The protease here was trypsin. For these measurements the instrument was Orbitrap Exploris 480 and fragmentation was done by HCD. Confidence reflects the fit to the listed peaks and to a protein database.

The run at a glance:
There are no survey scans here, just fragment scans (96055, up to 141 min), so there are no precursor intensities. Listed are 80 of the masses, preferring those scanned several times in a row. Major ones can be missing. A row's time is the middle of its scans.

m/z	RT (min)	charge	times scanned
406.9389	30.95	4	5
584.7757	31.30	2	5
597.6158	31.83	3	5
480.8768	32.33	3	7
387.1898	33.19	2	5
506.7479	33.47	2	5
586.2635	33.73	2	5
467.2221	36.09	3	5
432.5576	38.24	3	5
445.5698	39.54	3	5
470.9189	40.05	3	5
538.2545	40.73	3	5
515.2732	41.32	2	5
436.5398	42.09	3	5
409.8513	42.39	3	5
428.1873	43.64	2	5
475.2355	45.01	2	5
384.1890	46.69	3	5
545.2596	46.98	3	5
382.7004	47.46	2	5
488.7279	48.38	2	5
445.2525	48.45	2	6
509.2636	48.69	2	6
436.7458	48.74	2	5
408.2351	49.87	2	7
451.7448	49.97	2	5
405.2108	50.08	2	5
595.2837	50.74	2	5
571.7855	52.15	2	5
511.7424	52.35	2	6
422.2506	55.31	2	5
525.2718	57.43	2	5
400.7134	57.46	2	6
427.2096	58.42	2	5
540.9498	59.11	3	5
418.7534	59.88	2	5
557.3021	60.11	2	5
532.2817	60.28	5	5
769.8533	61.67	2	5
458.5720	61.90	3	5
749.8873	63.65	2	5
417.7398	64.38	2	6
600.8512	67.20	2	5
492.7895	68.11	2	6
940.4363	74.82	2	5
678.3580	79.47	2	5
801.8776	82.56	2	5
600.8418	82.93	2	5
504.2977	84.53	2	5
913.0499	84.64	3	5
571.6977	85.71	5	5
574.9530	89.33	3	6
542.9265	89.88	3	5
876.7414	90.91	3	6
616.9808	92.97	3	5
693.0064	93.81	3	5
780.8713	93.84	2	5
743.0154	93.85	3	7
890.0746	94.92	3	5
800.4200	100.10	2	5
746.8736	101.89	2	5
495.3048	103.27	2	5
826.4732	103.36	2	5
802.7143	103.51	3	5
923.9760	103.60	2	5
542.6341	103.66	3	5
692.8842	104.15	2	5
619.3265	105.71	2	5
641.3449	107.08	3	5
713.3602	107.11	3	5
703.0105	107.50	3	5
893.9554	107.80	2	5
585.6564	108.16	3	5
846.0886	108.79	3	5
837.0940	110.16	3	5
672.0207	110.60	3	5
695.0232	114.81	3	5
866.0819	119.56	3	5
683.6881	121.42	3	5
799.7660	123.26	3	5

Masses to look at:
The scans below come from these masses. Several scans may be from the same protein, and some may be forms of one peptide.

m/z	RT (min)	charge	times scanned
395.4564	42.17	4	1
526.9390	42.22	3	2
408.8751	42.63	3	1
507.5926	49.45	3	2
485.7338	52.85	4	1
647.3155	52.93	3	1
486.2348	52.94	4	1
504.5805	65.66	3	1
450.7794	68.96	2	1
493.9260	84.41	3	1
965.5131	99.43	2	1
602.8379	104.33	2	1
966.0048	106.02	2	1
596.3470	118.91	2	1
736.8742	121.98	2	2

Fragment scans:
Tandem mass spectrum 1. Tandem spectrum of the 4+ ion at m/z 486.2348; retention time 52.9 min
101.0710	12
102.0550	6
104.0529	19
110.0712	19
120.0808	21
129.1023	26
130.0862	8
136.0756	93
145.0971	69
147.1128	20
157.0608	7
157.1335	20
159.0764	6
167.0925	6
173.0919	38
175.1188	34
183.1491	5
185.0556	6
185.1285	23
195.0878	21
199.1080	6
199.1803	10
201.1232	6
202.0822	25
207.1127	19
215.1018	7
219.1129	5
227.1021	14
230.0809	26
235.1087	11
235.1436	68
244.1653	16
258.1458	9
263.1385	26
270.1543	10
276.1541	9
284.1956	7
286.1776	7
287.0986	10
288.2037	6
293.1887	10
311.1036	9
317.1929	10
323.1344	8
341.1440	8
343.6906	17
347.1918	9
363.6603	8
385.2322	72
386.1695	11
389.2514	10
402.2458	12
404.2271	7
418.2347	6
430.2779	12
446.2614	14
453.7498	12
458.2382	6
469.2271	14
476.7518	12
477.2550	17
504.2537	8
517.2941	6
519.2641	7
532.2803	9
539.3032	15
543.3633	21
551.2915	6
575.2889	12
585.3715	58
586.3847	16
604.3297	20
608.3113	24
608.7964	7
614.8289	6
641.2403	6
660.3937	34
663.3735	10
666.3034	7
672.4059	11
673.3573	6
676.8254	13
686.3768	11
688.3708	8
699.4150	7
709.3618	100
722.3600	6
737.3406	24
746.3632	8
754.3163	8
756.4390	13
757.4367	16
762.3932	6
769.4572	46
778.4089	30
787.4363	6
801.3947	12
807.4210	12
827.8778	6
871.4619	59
Shortlist:
- TALAAC(cam)HGGASAADFHNLR isolated at M+2 95%
Source protein: CHAD domain-containing protein (RL4164, Q1MBN0, Rhizobium johnstonii)
Annotation: 110.0712 H immonium, 120.0808 F immonium, 145.0971 a2+, 173.0919 b2+, 175.1188 y1+, 270.1543 y4++, 286.1776 b3+, 288.2037 y2+, 343.6906 y5++, 402.2458 y3+, 539.3032 y4+, 676.8254 y13++, 686.3768 y5+, 801.3947 y6+, 827.8778 y16++

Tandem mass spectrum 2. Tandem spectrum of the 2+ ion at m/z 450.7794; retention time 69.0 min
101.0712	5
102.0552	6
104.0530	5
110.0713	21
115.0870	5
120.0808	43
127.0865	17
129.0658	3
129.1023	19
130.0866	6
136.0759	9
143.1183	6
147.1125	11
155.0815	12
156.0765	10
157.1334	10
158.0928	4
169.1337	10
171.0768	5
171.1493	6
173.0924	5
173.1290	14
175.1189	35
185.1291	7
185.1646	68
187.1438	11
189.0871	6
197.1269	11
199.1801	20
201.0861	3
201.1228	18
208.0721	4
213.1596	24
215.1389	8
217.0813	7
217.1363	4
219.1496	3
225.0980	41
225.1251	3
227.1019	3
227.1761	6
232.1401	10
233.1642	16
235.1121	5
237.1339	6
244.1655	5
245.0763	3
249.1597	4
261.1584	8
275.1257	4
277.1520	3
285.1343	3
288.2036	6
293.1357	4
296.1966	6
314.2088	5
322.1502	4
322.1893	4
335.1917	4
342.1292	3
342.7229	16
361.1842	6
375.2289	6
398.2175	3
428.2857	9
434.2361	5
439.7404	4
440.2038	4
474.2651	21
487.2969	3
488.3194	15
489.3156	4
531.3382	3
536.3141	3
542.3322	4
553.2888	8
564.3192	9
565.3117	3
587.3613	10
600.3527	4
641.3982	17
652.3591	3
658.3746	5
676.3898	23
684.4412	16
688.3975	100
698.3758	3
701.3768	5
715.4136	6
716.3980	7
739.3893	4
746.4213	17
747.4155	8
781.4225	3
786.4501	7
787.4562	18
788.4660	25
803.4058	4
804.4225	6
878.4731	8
Shortlist:
- IVTILEGR 99%
Source protein: CHAD domain-containing protein (RL4164, Q1MBN0, Rhizobium johnstonii)
Annotation: 102.0552 E immonium, 158.0928 y1-NH3+, 175.1189 y1+, 185.1646 a2+, 213.1596 b2+, 232.1401 y2+, 296.1966 b3-H2O+, 314.2088 b3+, 361.1842 y3+, 474.2651 y4+, 587.3613 y5+, 688.3975 y6+, 787.4562 y7+

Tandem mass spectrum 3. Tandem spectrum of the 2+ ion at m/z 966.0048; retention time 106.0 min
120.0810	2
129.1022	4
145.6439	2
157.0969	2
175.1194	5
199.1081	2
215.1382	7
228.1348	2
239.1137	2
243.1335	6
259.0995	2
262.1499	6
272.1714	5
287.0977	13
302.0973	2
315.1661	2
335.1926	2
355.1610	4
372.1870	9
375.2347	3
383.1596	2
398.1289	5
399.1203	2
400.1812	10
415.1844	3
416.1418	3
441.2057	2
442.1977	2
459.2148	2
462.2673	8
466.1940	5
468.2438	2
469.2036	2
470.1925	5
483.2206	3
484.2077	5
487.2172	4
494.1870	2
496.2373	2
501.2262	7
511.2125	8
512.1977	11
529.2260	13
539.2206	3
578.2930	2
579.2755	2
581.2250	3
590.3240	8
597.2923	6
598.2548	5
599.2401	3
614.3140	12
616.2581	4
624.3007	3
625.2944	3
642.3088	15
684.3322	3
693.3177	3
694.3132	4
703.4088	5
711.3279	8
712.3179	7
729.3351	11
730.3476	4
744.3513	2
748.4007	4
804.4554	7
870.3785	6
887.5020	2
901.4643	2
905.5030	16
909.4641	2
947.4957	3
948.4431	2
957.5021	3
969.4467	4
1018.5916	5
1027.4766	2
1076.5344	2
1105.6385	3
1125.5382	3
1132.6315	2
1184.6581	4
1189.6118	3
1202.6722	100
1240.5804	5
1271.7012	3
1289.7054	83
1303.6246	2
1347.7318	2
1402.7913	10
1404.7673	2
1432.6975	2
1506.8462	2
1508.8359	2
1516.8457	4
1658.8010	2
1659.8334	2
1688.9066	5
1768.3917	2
Shortlist:
- IEN(deam)GNISPSLTTLQSLSR 95%
Source protein: Transcriptional regulator (pRL110558, Q1M5H8, Rhizobium johnstonii)
Annotation: 175.1194 y1+, 215.1382 a2+, 228.1348 internal NI, 243.1335 b2+, 262.1499 y2+, 287.0977 internal N(deam)GN, 302.0973 internal EN(deam)G, 315.1661 internal NIS, 372.1870 internal GNIS, 375.2347 y3+, 400.1812 internal N(deam)GNI, 415.1844 b4+, 416.1418 internal EN(deam)GN, 462.2673 y4+, 501.2262 a5+, 511.2125 b5-H2O+, 512.1977 b5-NH3+, 529.2260 b5+, 590.3240 y5+, 614.3140 a6+, 624.3007 b6-H2O+, 642.3088 b6+, 703.4088 y6+, 711.3279 b7-H2O+, 712.3179 b7-NH3+, 729.3351 b7+, 804.4554 y7+, 887.5020 y8-H2O+, 905.5030 y8+, 909.4641 y17++, 957.5021 precursor-NH3++, 1018.5916 y9+, 1184.6581 y11-H2O+, 1202.6722 y11+, 1271.7012 y12-H2O+, 1289.7054 y12+, 1402.7913 y13+, 1516.8457 y14+

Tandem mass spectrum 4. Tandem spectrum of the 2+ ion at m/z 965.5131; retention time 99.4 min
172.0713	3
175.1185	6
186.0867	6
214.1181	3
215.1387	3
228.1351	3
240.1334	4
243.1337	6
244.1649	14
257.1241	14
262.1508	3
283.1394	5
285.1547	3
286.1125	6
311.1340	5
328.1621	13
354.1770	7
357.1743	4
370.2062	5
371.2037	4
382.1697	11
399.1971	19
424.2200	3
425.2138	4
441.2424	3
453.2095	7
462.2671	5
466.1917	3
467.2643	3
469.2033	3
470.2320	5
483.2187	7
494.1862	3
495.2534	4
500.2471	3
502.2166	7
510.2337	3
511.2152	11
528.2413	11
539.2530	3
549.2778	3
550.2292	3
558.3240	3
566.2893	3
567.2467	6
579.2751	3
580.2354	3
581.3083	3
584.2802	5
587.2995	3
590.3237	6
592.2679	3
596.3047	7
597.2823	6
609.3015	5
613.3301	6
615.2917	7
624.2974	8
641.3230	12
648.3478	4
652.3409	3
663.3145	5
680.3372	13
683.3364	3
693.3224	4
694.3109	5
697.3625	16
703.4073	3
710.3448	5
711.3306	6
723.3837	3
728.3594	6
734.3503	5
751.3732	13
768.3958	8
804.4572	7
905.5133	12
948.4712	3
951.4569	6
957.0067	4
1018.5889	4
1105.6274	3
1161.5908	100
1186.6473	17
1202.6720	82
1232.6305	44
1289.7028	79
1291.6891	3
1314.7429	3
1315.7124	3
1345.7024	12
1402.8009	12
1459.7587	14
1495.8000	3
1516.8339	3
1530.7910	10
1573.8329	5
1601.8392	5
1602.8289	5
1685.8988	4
Relative to scan 3, the neutral mass is about 0.98 Da lighter. Recurring here: scan 3's y6+, y7+, y8+, y9+, y11+, y12+, y13+ and y14+. Shifted by that mass: scan 3's b5+ to 528.2413, b6+ to 641.3230, b7+ to 728.3594.
Shortlist:
- IENGNISPSLTTLQSLSR 99%
Source protein: Transcriptional regulator (pRL110558, Q1M5H8, Rhizobium johnstonii)
Annotation: 175.1185 y1+, 215.1387 a2+, 243.1337 b2+, 262.1508 y2+, 285.1547 internal GNI, 286.1125 internal NGN, 357.1743 b3+, 462.2671 y4+, 500.2471 a5+, 510.2337 b5-H2O+, 511.2152 b5-NH3+, 528.2413 b5+, 590.3237 y5+, 613.3301 a6+, 624.2974 b6-NH3+, 641.3230 b6+, 703.4073 y6+, 710.3448 b7-H2O+, 711.3306 b7-NH3+, 728.3594 b7+, 804.4572 y7+, 905.5133 y8+, 957.0067 precursor-NH3++, 1018.5889 y9+, 1105.6274 y10+, 1202.6720 y11+, 1289.7028 y12+, 1402.8009 y13+, 1516.8339 y14+, 1573.8329 y15+
Probably mixed in: ANAAAANLAPLSTDVMAATR/2 at m/z 965.00, with 186.0867 b2+, 257.1241 b3+, 328.1621 b4+, 399.1971 b5+, 470.2320 b6+, 549.2778 y5+, 584.2802 b7+, 648.3478 y6+, 697.3625 b8+, 768.3958 b9+, 951.4569 y9+, 1161.5908 y11+, 1232.6305 y12+, 1459.7587 y14+, 1530.7910 y15+, 1601.8392 y16+

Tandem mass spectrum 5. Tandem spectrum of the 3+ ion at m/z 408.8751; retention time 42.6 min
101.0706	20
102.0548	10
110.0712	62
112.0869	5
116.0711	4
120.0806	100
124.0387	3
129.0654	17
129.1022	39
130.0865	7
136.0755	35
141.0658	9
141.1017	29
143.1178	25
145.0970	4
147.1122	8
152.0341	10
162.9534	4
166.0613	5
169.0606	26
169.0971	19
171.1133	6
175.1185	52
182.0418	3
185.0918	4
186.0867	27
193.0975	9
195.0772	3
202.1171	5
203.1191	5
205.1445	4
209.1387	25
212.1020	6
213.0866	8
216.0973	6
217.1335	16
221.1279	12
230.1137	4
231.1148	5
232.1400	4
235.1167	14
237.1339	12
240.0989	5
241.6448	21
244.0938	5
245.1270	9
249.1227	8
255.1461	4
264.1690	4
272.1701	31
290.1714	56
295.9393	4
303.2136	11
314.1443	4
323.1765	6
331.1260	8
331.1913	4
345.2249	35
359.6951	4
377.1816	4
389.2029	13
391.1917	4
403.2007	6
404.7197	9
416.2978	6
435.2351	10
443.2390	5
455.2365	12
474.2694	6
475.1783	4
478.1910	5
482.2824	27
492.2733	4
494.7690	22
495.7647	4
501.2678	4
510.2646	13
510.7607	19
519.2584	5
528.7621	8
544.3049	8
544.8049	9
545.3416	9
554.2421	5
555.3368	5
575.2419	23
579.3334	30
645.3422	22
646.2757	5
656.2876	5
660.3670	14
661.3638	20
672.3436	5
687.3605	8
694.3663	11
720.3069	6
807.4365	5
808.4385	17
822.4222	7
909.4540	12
Shortlist:
- APFSQDPHAVR 99%
Source protein: Transcriptional regulator (pRL110558, Q1M5H8, Rhizobium johnstonii)
Annotation: 101.0706 Q immonium, 110.0712 H immonium, 112.0869 R-NH3 immonium, 120.0806 F immonium, 141.1017 a2+, 169.0971 b2+, 175.1185 y1+, 241.6448 y4++, 290.1714 y5++, 331.1260 internal SQD, 345.2249 y3+, 403.2007 b4+, 455.2365 y8++, 478.1910 internal FSQD, 482.2824 y4+, 528.7621 y9++, 575.2419 internal PFSQD, 579.3334 y5+, 646.2757 b6+, 694.3663 y6+, 822.4222 y7+, 909.4540 y8+
Probably mixed in: GQQTFDEIKR/3 at m/z 407.88, with 186.0867 b2+, 303.2136 y2+, 314.1443 b3+, 416.2978 y3+, 545.3416 y4+, 660.3670 y5+, 807.4365 y6+

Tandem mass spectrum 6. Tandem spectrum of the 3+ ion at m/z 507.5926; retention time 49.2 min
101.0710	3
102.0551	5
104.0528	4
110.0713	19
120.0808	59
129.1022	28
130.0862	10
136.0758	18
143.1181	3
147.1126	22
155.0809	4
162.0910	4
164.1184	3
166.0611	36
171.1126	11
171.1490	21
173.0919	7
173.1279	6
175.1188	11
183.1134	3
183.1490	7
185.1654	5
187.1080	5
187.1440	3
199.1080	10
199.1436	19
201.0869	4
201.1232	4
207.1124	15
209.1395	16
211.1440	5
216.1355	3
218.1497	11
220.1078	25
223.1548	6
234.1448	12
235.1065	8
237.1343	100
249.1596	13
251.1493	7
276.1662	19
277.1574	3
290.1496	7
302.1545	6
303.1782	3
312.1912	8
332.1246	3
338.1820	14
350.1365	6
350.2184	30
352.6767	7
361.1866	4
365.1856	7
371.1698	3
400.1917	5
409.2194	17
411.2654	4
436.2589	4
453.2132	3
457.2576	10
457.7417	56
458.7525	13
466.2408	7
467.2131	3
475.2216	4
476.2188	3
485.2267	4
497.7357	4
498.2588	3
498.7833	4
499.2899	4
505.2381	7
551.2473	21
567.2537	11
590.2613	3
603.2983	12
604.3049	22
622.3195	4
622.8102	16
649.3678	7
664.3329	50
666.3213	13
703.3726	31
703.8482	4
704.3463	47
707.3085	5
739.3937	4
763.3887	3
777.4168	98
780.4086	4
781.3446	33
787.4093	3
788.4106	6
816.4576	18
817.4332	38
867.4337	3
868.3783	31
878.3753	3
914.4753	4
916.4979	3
Shortlist: not identified
A peptide near this m/z would explain some peaks: TPIVVNDTR/2 at m/z 507.78, with 175.1188 y1+, 199.1080 b2+, 276.1662 y2+, 312.1912 b3+, 505.2381 y4+, 604.3049 y5+, 703.3726 y6+, 739.3937 b7+, 816.4576 y7+

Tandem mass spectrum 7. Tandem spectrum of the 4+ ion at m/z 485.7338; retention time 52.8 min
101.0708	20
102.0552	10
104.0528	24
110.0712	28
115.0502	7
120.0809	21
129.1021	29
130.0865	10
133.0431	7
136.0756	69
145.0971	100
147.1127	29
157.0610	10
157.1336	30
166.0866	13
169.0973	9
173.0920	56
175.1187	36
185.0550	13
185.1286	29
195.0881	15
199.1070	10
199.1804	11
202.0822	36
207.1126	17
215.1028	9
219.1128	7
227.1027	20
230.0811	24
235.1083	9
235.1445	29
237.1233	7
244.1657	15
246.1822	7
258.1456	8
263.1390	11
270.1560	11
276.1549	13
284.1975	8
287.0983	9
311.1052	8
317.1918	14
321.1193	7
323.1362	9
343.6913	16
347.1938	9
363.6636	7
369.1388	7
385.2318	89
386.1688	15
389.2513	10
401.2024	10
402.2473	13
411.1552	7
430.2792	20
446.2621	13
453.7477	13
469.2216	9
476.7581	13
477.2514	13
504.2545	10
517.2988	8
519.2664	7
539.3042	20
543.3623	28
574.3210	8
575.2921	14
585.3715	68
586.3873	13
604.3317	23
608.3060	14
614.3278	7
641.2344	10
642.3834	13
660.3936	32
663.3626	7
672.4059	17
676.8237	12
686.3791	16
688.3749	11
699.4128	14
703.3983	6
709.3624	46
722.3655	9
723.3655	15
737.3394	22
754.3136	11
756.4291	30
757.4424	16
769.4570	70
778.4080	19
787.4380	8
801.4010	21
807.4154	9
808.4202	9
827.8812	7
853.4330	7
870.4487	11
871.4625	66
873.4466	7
Shortlist:
- TALAAC(cam)HGGASAADFHNLR 99%
Source protein: CHAD domain-containing protein (RL4164, Q1MBN0, Rhizobium johnstonii)
Annotation: 110.0712 H immonium, 120.0809 F immonium, 133.0431 C(cam) immonium, 145.0971 a2+, 173.0920 b2+, 175.1187 y1+, 270.1560 y4++, 343.6913 y5++, 401.2024 y6++, 402.2473 y3+, 539.3042 y4+, 608.3060 y12++, 676.8237 y13++, 686.3791 y5+, 801.4010 y6+, 827.8812 y16++

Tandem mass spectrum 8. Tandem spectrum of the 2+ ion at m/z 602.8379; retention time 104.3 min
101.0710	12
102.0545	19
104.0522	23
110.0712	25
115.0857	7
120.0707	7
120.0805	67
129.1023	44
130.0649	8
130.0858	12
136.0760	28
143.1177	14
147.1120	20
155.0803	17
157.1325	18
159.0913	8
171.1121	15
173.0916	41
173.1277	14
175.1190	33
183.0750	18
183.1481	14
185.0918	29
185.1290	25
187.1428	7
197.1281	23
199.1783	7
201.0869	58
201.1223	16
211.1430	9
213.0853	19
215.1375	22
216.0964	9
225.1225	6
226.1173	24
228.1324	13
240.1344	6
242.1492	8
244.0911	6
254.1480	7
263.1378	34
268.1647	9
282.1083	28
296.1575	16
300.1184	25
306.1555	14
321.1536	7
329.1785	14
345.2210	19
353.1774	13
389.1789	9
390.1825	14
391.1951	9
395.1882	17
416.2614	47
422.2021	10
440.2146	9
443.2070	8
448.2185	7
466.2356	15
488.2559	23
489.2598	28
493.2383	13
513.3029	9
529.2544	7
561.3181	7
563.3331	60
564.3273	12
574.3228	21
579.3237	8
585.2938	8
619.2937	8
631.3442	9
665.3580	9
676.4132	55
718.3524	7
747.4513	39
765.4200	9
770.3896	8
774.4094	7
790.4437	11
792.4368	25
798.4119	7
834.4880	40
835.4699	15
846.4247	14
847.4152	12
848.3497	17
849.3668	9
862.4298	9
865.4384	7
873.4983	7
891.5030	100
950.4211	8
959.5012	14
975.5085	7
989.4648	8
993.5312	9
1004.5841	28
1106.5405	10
Shortlist:
- EALGSAIFAGLR 99%
Source protein: Transmembrane transport protein (RL0129, Q1MN35, Rhizobium johnstonii)
Annotation: 102.0545 a1+, 120.0805 F immonium, 173.0916 a2+, 175.1190 y1+, 183.0750 b2-H2O+, 201.0869 b2+, 216.0964 internal GSA, 242.1492 internal ALG, 296.1575 b3-H2O+, 345.2210 y3+, 353.1774 b4-H2O+, 416.2614 y4+, 440.2146 b5-H2O+, 563.3331 y5+, 676.4132 y6+, 747.4513 y7+, 834.4880 y8+, 873.4983 y9-H2O+, 891.5030 y9+, 1004.5841 y10+

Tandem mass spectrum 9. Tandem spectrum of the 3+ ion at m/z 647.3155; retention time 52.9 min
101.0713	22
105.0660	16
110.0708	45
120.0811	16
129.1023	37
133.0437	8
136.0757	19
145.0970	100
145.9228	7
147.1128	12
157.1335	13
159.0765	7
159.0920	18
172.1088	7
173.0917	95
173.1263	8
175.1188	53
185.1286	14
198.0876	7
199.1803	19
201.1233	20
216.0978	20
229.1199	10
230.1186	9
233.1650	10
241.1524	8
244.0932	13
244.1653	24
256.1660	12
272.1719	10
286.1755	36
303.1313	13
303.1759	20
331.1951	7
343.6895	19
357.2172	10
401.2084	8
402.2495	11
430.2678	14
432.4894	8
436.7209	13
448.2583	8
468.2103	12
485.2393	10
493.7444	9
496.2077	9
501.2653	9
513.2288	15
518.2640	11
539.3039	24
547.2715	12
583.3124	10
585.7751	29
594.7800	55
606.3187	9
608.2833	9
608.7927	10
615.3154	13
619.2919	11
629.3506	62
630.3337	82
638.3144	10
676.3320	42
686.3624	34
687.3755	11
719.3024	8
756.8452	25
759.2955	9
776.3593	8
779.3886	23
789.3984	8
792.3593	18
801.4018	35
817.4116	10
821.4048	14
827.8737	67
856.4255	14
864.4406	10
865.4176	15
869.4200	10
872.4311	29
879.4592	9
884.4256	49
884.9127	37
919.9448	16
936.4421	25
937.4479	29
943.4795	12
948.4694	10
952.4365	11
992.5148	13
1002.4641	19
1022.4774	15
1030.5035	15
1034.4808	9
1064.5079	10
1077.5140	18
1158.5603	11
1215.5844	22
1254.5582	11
Same neutral mass as scan 7, at another charge and at about the same time. Shared peaks include that scan's y1+, y3+, y4+, y5+, y5++, y6+, y6++ and y16++.
Shortlist:
- TALAAC(cam)HGGASAADFHNLR 90%
Source protein: CHAD domain-containing protein (RL4164, Q1MBN0, Rhizobium johnstonii)
Annotation: 110.0708 H immonium, 120.0811 F immonium, 133.0437 C(cam) immonium, 145.0970 a2+, 173.0917 b2+, 175.1188 y1+, 198.0876 internal GAS-H2O, 216.0978 internal GAS, 256.1660 internal ALA, 286.1755 b3+, 343.6895 y5++, 357.2172 b4+, 401.2084 y6++, 402.2495 y3+, 436.7209 y7++, 539.3039 y4+, 686.3624 y5+, 756.8452 y14++, 792.3593 y15++, 801.4018 y6+, 827.8737 y16++, 872.4311 y7+, 884.4256 y17++, 919.9448 y18++, 943.4795 y8+, 1030.5035 y9+, 1158.5603 y11+, 1215.5844 y12+, 1254.5582 b14+

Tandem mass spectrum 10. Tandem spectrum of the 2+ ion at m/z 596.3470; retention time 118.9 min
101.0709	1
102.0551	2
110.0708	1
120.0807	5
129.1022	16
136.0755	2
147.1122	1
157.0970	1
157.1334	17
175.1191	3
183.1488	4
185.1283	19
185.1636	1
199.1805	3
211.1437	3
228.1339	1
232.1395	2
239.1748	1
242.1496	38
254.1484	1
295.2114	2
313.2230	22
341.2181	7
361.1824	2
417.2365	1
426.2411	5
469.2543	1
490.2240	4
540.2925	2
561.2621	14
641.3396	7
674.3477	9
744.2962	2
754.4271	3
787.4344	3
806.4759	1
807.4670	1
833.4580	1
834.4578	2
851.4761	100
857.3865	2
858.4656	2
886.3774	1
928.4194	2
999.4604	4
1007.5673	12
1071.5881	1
Shortlist:
- ALGVPLTAFFR 99%
Source protein: Transcriptional regulator (pRL110558, Q1M5H8, Rhizobium johnstonii)
Annotation: 120.0807 F immonium, 129.1022 internal GV-CO, 157.0970 internal GV, 157.1334 a2+, 175.1191 y1+, 183.1488 internal PL-CO, 185.1283 b2+, 211.1437 internal PL, 242.1496 b3+, 254.1484 internal GVP, 313.2230 a4+, 341.2181 b4+, 417.2365 y7-H2O++, 426.2411 y7++, 469.2543 y3+, 540.2925 y4+, 641.3396 y5+, 754.4271 y6+, 833.4580 y7-H2O+, 834.4578 y7-NH3+, 851.4761 y7+, 1007.5673 y9+
Probably mixed in: AGEEEIDIAALIAEEGR/3 at m/z 595.97, with 232.1395 y2+, 361.1824 y3+, 490.2240 y4+, 561.2621 y5+, 674.3477 y6+, 787.4344 y7+, 857.3865 b8+, 858.4656 y8+, 928.4194 b9+, 999.4604 b10+

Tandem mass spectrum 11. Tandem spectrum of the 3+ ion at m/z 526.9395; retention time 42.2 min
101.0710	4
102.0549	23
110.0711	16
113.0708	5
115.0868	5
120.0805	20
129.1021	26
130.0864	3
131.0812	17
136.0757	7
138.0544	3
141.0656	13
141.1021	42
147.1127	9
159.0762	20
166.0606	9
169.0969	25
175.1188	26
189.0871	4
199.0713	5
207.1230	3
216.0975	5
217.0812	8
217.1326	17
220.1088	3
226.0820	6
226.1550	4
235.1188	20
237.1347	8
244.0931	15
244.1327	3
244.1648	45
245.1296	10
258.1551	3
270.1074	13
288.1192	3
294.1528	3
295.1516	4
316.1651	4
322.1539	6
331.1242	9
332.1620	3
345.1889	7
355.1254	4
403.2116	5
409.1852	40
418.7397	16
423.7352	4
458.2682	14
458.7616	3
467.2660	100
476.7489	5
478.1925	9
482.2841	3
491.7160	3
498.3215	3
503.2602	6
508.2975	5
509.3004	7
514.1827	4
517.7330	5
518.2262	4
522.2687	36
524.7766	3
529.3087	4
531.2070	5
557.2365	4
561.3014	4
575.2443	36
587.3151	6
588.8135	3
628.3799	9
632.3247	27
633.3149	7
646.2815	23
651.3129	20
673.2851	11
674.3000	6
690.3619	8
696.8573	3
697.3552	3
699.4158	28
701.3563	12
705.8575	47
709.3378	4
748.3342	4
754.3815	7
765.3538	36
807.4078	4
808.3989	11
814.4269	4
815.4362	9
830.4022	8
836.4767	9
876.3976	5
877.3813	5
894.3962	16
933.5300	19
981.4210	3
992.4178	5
Against scan 5, the neutral mass is about 354.19 Da heavier. Shared peaks include that scan's b2+ and b6+. Shifted by that mass, divided by the ion's charge: scan 5's y1+ to 529.3087 (y4+ here), y3+ to 699.4158 (y6+ here), y4+ to 836.4767 (y7+ here), y4++ to 418.7397 (y7++ here), y5+ to 933.5300 (y8+ here).
Shortlist:
- APFSQDPHAVREPK 99%
Source protein: Transcriptional regulator (pRL110558, Q1M5H8, Rhizobium johnstonii)
Annotation: 101.0710 Q immonium, 102.0549 E immonium, 110.0711 H immonium, 120.0805 F immonium, 129.1021 y1-H2O+, 130.0864 y1-NH3+, 141.1021 a2+, 147.1127 y1+, 169.0969 b2+, 207.1230 internal PH-CO, 216.0975 internal SQ, 217.1326 internal PF-CO, 226.1550 y2-H2O+, 235.1188 internal PH, 244.0931 internal QD, 244.1648 y2+, 245.1296 internal PF, 316.1651 b3+, 331.1242 internal SQD, 332.1620 internal PFS, 418.7397 y7++, 467.2660 y8++, 478.1925 internal FSQD, 503.2602 y13+++, 524.7766 y9++, 529.3087 y4+, 575.2443 internal PFSQD, 588.8135 y10++, 628.3799 y5+, 632.3247 y11++, 646.2815 b6+, 696.8573 y12-H2O++, 697.3552 y12-H2O++ iso1, 699.4158 y6+, 705.8575 y12++, 754.3815 y13++, 836.4767 y7+, 933.5300 y8+
Probably mixed in: ASENELSM(ox)R/2 at m/z 526.74, with 159.0762 b2+, 175.1188 y1+, 288.1192 b3+, 322.1539 y2+, 409.1852 y3+, 522.2687 y4+, 531.2070 b5+, 651.3129 y5+, 765.3538 y6+, 894.3962 y7+

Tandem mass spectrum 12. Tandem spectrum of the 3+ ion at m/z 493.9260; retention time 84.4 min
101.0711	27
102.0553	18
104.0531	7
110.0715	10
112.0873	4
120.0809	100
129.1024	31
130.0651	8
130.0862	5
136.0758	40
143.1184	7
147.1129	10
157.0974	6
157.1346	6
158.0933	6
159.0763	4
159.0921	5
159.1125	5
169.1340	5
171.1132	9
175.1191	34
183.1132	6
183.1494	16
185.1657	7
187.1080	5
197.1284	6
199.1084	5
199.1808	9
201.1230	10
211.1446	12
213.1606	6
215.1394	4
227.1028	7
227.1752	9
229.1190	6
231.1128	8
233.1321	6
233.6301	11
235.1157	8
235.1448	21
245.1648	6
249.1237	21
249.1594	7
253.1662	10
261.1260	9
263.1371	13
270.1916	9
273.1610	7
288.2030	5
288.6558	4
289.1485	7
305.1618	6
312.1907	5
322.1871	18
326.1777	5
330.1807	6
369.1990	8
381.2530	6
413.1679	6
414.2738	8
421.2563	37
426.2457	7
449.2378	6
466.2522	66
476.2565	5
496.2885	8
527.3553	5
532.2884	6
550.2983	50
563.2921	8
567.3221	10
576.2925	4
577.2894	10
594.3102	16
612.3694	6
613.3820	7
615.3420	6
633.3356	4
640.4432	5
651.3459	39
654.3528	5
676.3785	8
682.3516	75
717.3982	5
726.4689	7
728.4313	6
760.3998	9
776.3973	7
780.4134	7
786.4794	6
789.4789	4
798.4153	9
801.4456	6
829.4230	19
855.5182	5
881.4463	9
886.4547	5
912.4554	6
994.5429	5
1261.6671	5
Shortlist:
- IRPEADFTEVFR 99%
Source protein: CHAD domain-containing protein (RL4164, Q1MBN0, Rhizobium johnstonii)
Annotation: 102.0553 E immonium, 112.0873 R-NH3 immonium, 120.0809 F immonium, 158.0933 y1-NH3+, 175.1191 y1+, 253.1662 b2-NH3+, 270.1916 b2+, 305.1618 y2-NH3+, 322.1871 y2+, 326.1777 y5++, 413.1679 internal PEAD, 421.2563 y3+, 496.2885 b4+, 532.2884 y4-H2O+, 550.2983 y4+, 567.3221 b5+, 633.3356 y5-H2O+, 651.3459 y5+, 654.3528 a6+, 682.3516 b6+, 798.4153 y6+, 829.4230 b7+, 912.4554 b8-H2O+
Probably mixed in: VYLPHPEILESVQPGHR/4 at m/z 493.52, with 263.1371 b2+, 369.1990 y3+, 466.2522 y4+, 594.3102 y5+, 780.4134 y7+

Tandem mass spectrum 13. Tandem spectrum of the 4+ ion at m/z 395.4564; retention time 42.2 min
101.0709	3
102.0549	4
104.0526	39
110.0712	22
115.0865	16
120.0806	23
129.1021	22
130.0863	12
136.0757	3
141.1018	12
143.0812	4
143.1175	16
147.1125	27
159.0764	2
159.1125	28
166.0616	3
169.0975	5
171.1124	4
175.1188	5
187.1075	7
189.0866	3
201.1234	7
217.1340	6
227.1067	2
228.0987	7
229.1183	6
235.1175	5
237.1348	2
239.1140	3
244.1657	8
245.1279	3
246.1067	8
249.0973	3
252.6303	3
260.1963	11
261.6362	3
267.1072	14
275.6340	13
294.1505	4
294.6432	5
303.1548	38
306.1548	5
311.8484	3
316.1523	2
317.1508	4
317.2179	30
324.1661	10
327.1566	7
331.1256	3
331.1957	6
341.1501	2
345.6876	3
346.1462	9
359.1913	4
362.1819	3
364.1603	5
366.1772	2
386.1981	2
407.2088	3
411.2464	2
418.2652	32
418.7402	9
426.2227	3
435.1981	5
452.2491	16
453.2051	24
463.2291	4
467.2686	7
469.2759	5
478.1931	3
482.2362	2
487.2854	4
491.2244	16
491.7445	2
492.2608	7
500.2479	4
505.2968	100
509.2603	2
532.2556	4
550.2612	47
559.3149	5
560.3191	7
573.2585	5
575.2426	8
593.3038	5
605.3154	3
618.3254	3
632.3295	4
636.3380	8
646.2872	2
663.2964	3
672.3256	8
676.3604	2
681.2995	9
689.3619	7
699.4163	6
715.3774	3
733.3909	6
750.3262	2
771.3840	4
The same neutral mass as scan 11, at another charge and at about the same time. The peaks in common include scan 11's b2+, b6+, y1+, y2+, y6+, y7++, y8++ and y11++.
Shortlist:
- APFSQDPHAVREPK 99%
Source protein: Transcriptional regulator (pRL110558, Q1M5H8, Rhizobium johnstonii)
Annotation: 101.0709 Q immonium, 102.0549 E immonium, 110.0712 H immonium, 120.0806 F immonium, 129.1021 y1-H2O+, 130.0863 y1-NH3+, 141.1018 a2+, 147.1125 y1+, 169.0975 b2+, 187.1075 y3++, 244.1657 y2+, 311.8484 y8+++, 418.7402 y7++, 467.2686 y8++, 632.3295 y11++, 646.2872 b6+, 699.4163 y6+
Probably mixed in: SVHEPMSTGLK/3 at m/z 395.87, with 260.1963 y2+, 317.2179 y3+, 324.1661 b3+, 418.2652 y4+, 505.2968 y5+, 550.2612 b5+, 636.3380 y6+, 681.2995 b6+, 733.3909 y7+

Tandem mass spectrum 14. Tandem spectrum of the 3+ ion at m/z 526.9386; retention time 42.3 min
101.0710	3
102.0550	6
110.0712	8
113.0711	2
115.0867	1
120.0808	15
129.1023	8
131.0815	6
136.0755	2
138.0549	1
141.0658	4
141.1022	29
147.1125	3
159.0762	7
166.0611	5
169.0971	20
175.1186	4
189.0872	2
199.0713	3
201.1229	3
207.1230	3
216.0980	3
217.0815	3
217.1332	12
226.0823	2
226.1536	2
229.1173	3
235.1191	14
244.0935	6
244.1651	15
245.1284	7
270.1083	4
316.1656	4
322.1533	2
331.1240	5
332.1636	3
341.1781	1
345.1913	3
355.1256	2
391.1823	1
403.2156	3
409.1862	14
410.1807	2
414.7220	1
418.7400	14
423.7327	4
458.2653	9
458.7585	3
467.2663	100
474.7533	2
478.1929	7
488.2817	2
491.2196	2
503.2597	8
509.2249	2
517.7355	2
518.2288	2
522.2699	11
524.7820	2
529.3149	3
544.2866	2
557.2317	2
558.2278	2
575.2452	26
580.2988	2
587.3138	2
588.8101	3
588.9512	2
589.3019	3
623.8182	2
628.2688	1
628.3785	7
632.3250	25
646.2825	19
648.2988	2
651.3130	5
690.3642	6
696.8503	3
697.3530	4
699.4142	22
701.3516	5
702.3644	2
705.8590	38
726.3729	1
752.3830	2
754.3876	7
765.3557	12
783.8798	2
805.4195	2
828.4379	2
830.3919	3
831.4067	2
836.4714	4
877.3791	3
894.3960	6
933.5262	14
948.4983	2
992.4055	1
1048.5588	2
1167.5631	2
Same neutral mass as scan 13, in a different charge state and at about the same time. Recurring here: scan 13's b2+, b6+, y1+, y2+, y6+, y7++, y8++ and y11++.
Shortlist:
- APFSQDPHAVREPK 99%
Source protein: Transcriptional regulator (pRL110558, Q1M5H8, Rhizobium johnstonii)
Annotation: 101.0710 Q immonium, 102.0550 E immonium, 110.0712 H immonium, 120.0808 F immonium, 129.1023 y1-H2O+, 141.1022 a2+, 147.1125 y1+, 169.0971 b2+, 207.1230 internal PH-CO, 216.0980 internal SQ, 217.1332 internal PF-CO, 226.1536 y2-H2O+, 235.1191 internal PH, 244.0935 internal QD, 244.1651 y2+, 245.1284 internal PF, 316.1656 b3+, 331.1240 internal SQD, 418.7400 y7++, 458.2653 y8-H2O++, 467.2663 y8++, 478.1929 internal FSQD, 503.2597 y13+++, 524.7820 y9++, 575.2452 internal PFSQD, 580.2988 y10-NH3++, 588.8101 y10++, 623.8182 y11-NH3++, 628.2688 b6-H2O+, 628.3785 y5+, 632.3250 y11++, 646.2825 b6+, 690.3642 internal PHAVRE, 696.8503 y12-H2O++, 697.3530 y12-NH3++, 699.4142 y6+, 705.8590 y12++, 754.3876 y13++, 836.4714 y7+, 933.5262 y8+, 1048.5588 y9+
Probably mixed in: ASENELSM(ox)R/2 at m/z 526.74, with 159.0762 b2+, 175.1186 y1+, 322.1533 y2+, 409.1862 y3+, 522.2699 y4+, 651.3130 y5+, 765.3557 y6+, 894.3960 y7+

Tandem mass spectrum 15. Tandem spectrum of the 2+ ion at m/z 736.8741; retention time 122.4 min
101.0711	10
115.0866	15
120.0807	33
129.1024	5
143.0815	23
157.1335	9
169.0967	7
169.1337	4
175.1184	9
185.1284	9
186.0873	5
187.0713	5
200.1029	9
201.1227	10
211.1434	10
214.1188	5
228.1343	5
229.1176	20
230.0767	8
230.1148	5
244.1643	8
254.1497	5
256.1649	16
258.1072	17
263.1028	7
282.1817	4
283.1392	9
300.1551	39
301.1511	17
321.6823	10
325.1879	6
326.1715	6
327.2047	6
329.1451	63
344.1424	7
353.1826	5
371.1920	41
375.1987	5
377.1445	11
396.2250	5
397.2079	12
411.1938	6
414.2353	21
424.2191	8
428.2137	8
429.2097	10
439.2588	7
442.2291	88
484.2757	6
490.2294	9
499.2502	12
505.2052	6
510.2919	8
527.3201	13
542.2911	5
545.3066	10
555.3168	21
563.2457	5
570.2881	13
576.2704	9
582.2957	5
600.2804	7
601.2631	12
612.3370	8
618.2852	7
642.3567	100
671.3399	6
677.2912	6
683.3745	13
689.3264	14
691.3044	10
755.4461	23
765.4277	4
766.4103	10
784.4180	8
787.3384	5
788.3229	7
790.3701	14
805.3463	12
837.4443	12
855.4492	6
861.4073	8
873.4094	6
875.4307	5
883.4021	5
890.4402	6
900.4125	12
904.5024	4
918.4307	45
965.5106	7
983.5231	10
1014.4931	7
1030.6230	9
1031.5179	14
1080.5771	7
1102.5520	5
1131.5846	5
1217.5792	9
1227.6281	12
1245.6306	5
Shortlist:
- DAAALIGTAEYLQH 98%
Source protein: CHAD domain-containing protein (RL4164, Q1MBN0, Rhizobium johnstonii)
Annotation: 101.0711 Q immonium, 187.0713 b2+, 214.1188 internal AAA, 230.1148 a3+, 256.1649 internal AAL, 258.1072 b3+, 301.1511 a4+, 327.2047 internal AAAL, 329.1451 b4+, 414.2353 a5+, 424.2191 b5-H2O+, 442.2291 b5+, 527.3201 a6+, 555.3168 b6+, 612.3370 b7+, 689.3264 y5+, 766.4103 b9-H2O+, 784.4180 b9+, 861.4073 y7+, 900.4125 y8-H2O+, 918.4307 y8+, 1014.4931 y9-NH3+, 1031.5179 y9+

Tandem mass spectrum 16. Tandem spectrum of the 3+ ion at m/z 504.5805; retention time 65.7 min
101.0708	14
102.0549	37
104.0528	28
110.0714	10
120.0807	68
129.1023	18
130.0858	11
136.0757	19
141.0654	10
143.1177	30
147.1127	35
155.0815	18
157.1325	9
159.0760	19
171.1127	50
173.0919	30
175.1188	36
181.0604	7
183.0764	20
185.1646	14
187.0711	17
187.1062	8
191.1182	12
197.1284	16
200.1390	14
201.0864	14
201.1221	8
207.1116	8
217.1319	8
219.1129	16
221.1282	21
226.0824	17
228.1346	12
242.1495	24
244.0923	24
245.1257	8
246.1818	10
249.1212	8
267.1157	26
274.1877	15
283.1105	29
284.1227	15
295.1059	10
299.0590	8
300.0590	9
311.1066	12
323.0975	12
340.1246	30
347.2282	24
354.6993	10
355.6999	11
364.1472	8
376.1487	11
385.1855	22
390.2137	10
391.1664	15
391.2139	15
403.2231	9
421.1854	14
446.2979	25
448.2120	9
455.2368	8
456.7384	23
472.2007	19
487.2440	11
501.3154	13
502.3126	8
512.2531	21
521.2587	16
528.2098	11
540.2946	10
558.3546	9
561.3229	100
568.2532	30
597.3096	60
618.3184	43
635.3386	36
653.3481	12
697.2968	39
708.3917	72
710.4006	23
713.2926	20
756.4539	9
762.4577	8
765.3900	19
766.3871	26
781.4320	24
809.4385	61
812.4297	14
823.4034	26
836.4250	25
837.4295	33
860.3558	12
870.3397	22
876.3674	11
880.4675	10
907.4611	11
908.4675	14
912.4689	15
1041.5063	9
Shortlist:
- ENNLEMAIGHEVR 99%
Source protein: Transcriptional regulator (pRL110558, Q1M5H8, Rhizobium johnstonii)
Annotation: 102.0549 a1+, 104.0528 M immonium, 110.0714 H immonium, 175.1188 y1+, 226.0824 b2-H2O+, 242.1495 internal AIG, 244.0923 b2+, 274.1877 y2+, 340.1246 b3-H2O+, 355.6999 y6++, 391.2139 y7++, 403.2231 y3+, 456.7384 y8++, 512.2531 y9-H2O++, 521.2587 y9++, 540.2946 y4+, 597.3096 y5+, 710.4006 y6+, 713.2926 b6-H2O+, 781.4320 y7+, 912.4689 y8+, 1041.5063 y9+
Probably mixed in: EATFDVTVK/2 at m/z 505.26, with 147.1127 y1+, 201.0864 b2+, 246.1818 y2+, 347.2282 y3+, 446.2979 y4+, 561.3229 y5+, 708.3917 y6+, 809.4385 y7+

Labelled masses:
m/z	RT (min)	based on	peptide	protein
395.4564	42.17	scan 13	APFSQDPHAVREPK	Transcriptional regulator (Q1M5H8)
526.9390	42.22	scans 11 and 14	APFSQDPHAVREPK	Transcriptional regulator (Q1M5H8)
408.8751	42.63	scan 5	APFSQDPHAVR	Transcriptional regulator (Q1M5H8)
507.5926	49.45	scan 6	not assigned	-
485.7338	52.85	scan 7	TALAAC(cam)HGGASAADFHNLR	CHAD domain-containing protein (Q1MBN0)
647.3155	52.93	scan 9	TALAAC(cam)HGGASAADFHNLR	CHAD domain-containing protein (Q1MBN0)
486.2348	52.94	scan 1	TALAAC(cam)HGGASAADFHNLR isolated at M+2	CHAD domain-containing protein (Q1MBN0)
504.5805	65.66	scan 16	ENNLEMAIGHEVR	Transcriptional regulator (Q1M5H8)
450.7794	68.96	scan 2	IVTILEGR	CHAD domain-containing protein (Q1MBN0)
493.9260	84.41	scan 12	IRPEADFTEVFR	CHAD domain-containing protein (Q1MBN0)
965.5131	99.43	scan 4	IENGNISPSLTTLQSLSR	Transcriptional regulator (Q1M5H8)
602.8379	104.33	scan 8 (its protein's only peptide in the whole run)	EALGSAIFAGLR	Transmembrane transport protein (Q1MN35) (rests on one peptide)
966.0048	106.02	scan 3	IEN(deam)GNISPSLTTLQSLSR	Transcriptional regulator (Q1M5H8)
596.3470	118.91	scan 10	ALGVPLTAFFR	Transcriptional regulator (Q1M5H8)
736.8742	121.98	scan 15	DAAALIGTAEYLQH	CHAD domain-containing protein (Q1MBN0)

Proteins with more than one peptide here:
- Scans 1, 2, 7, 9, 12 and 15: 4 peptides of CHAD domain-containing protein (RL4164, Q1MBN0, Rhizobium johnstonii). These scans cover residues 5-16, 85-98, 112-119 and 177-195 of its 302 residues.
- Scans 3, 4, 5, 10, 11, 13, 14 and 16: 5 peptides of Transcriptional regulator (pRL110558, Q1M5H8, Rhizobium johnstonii). These scans cover residues 35-61 and 88-116 of its 243 residues.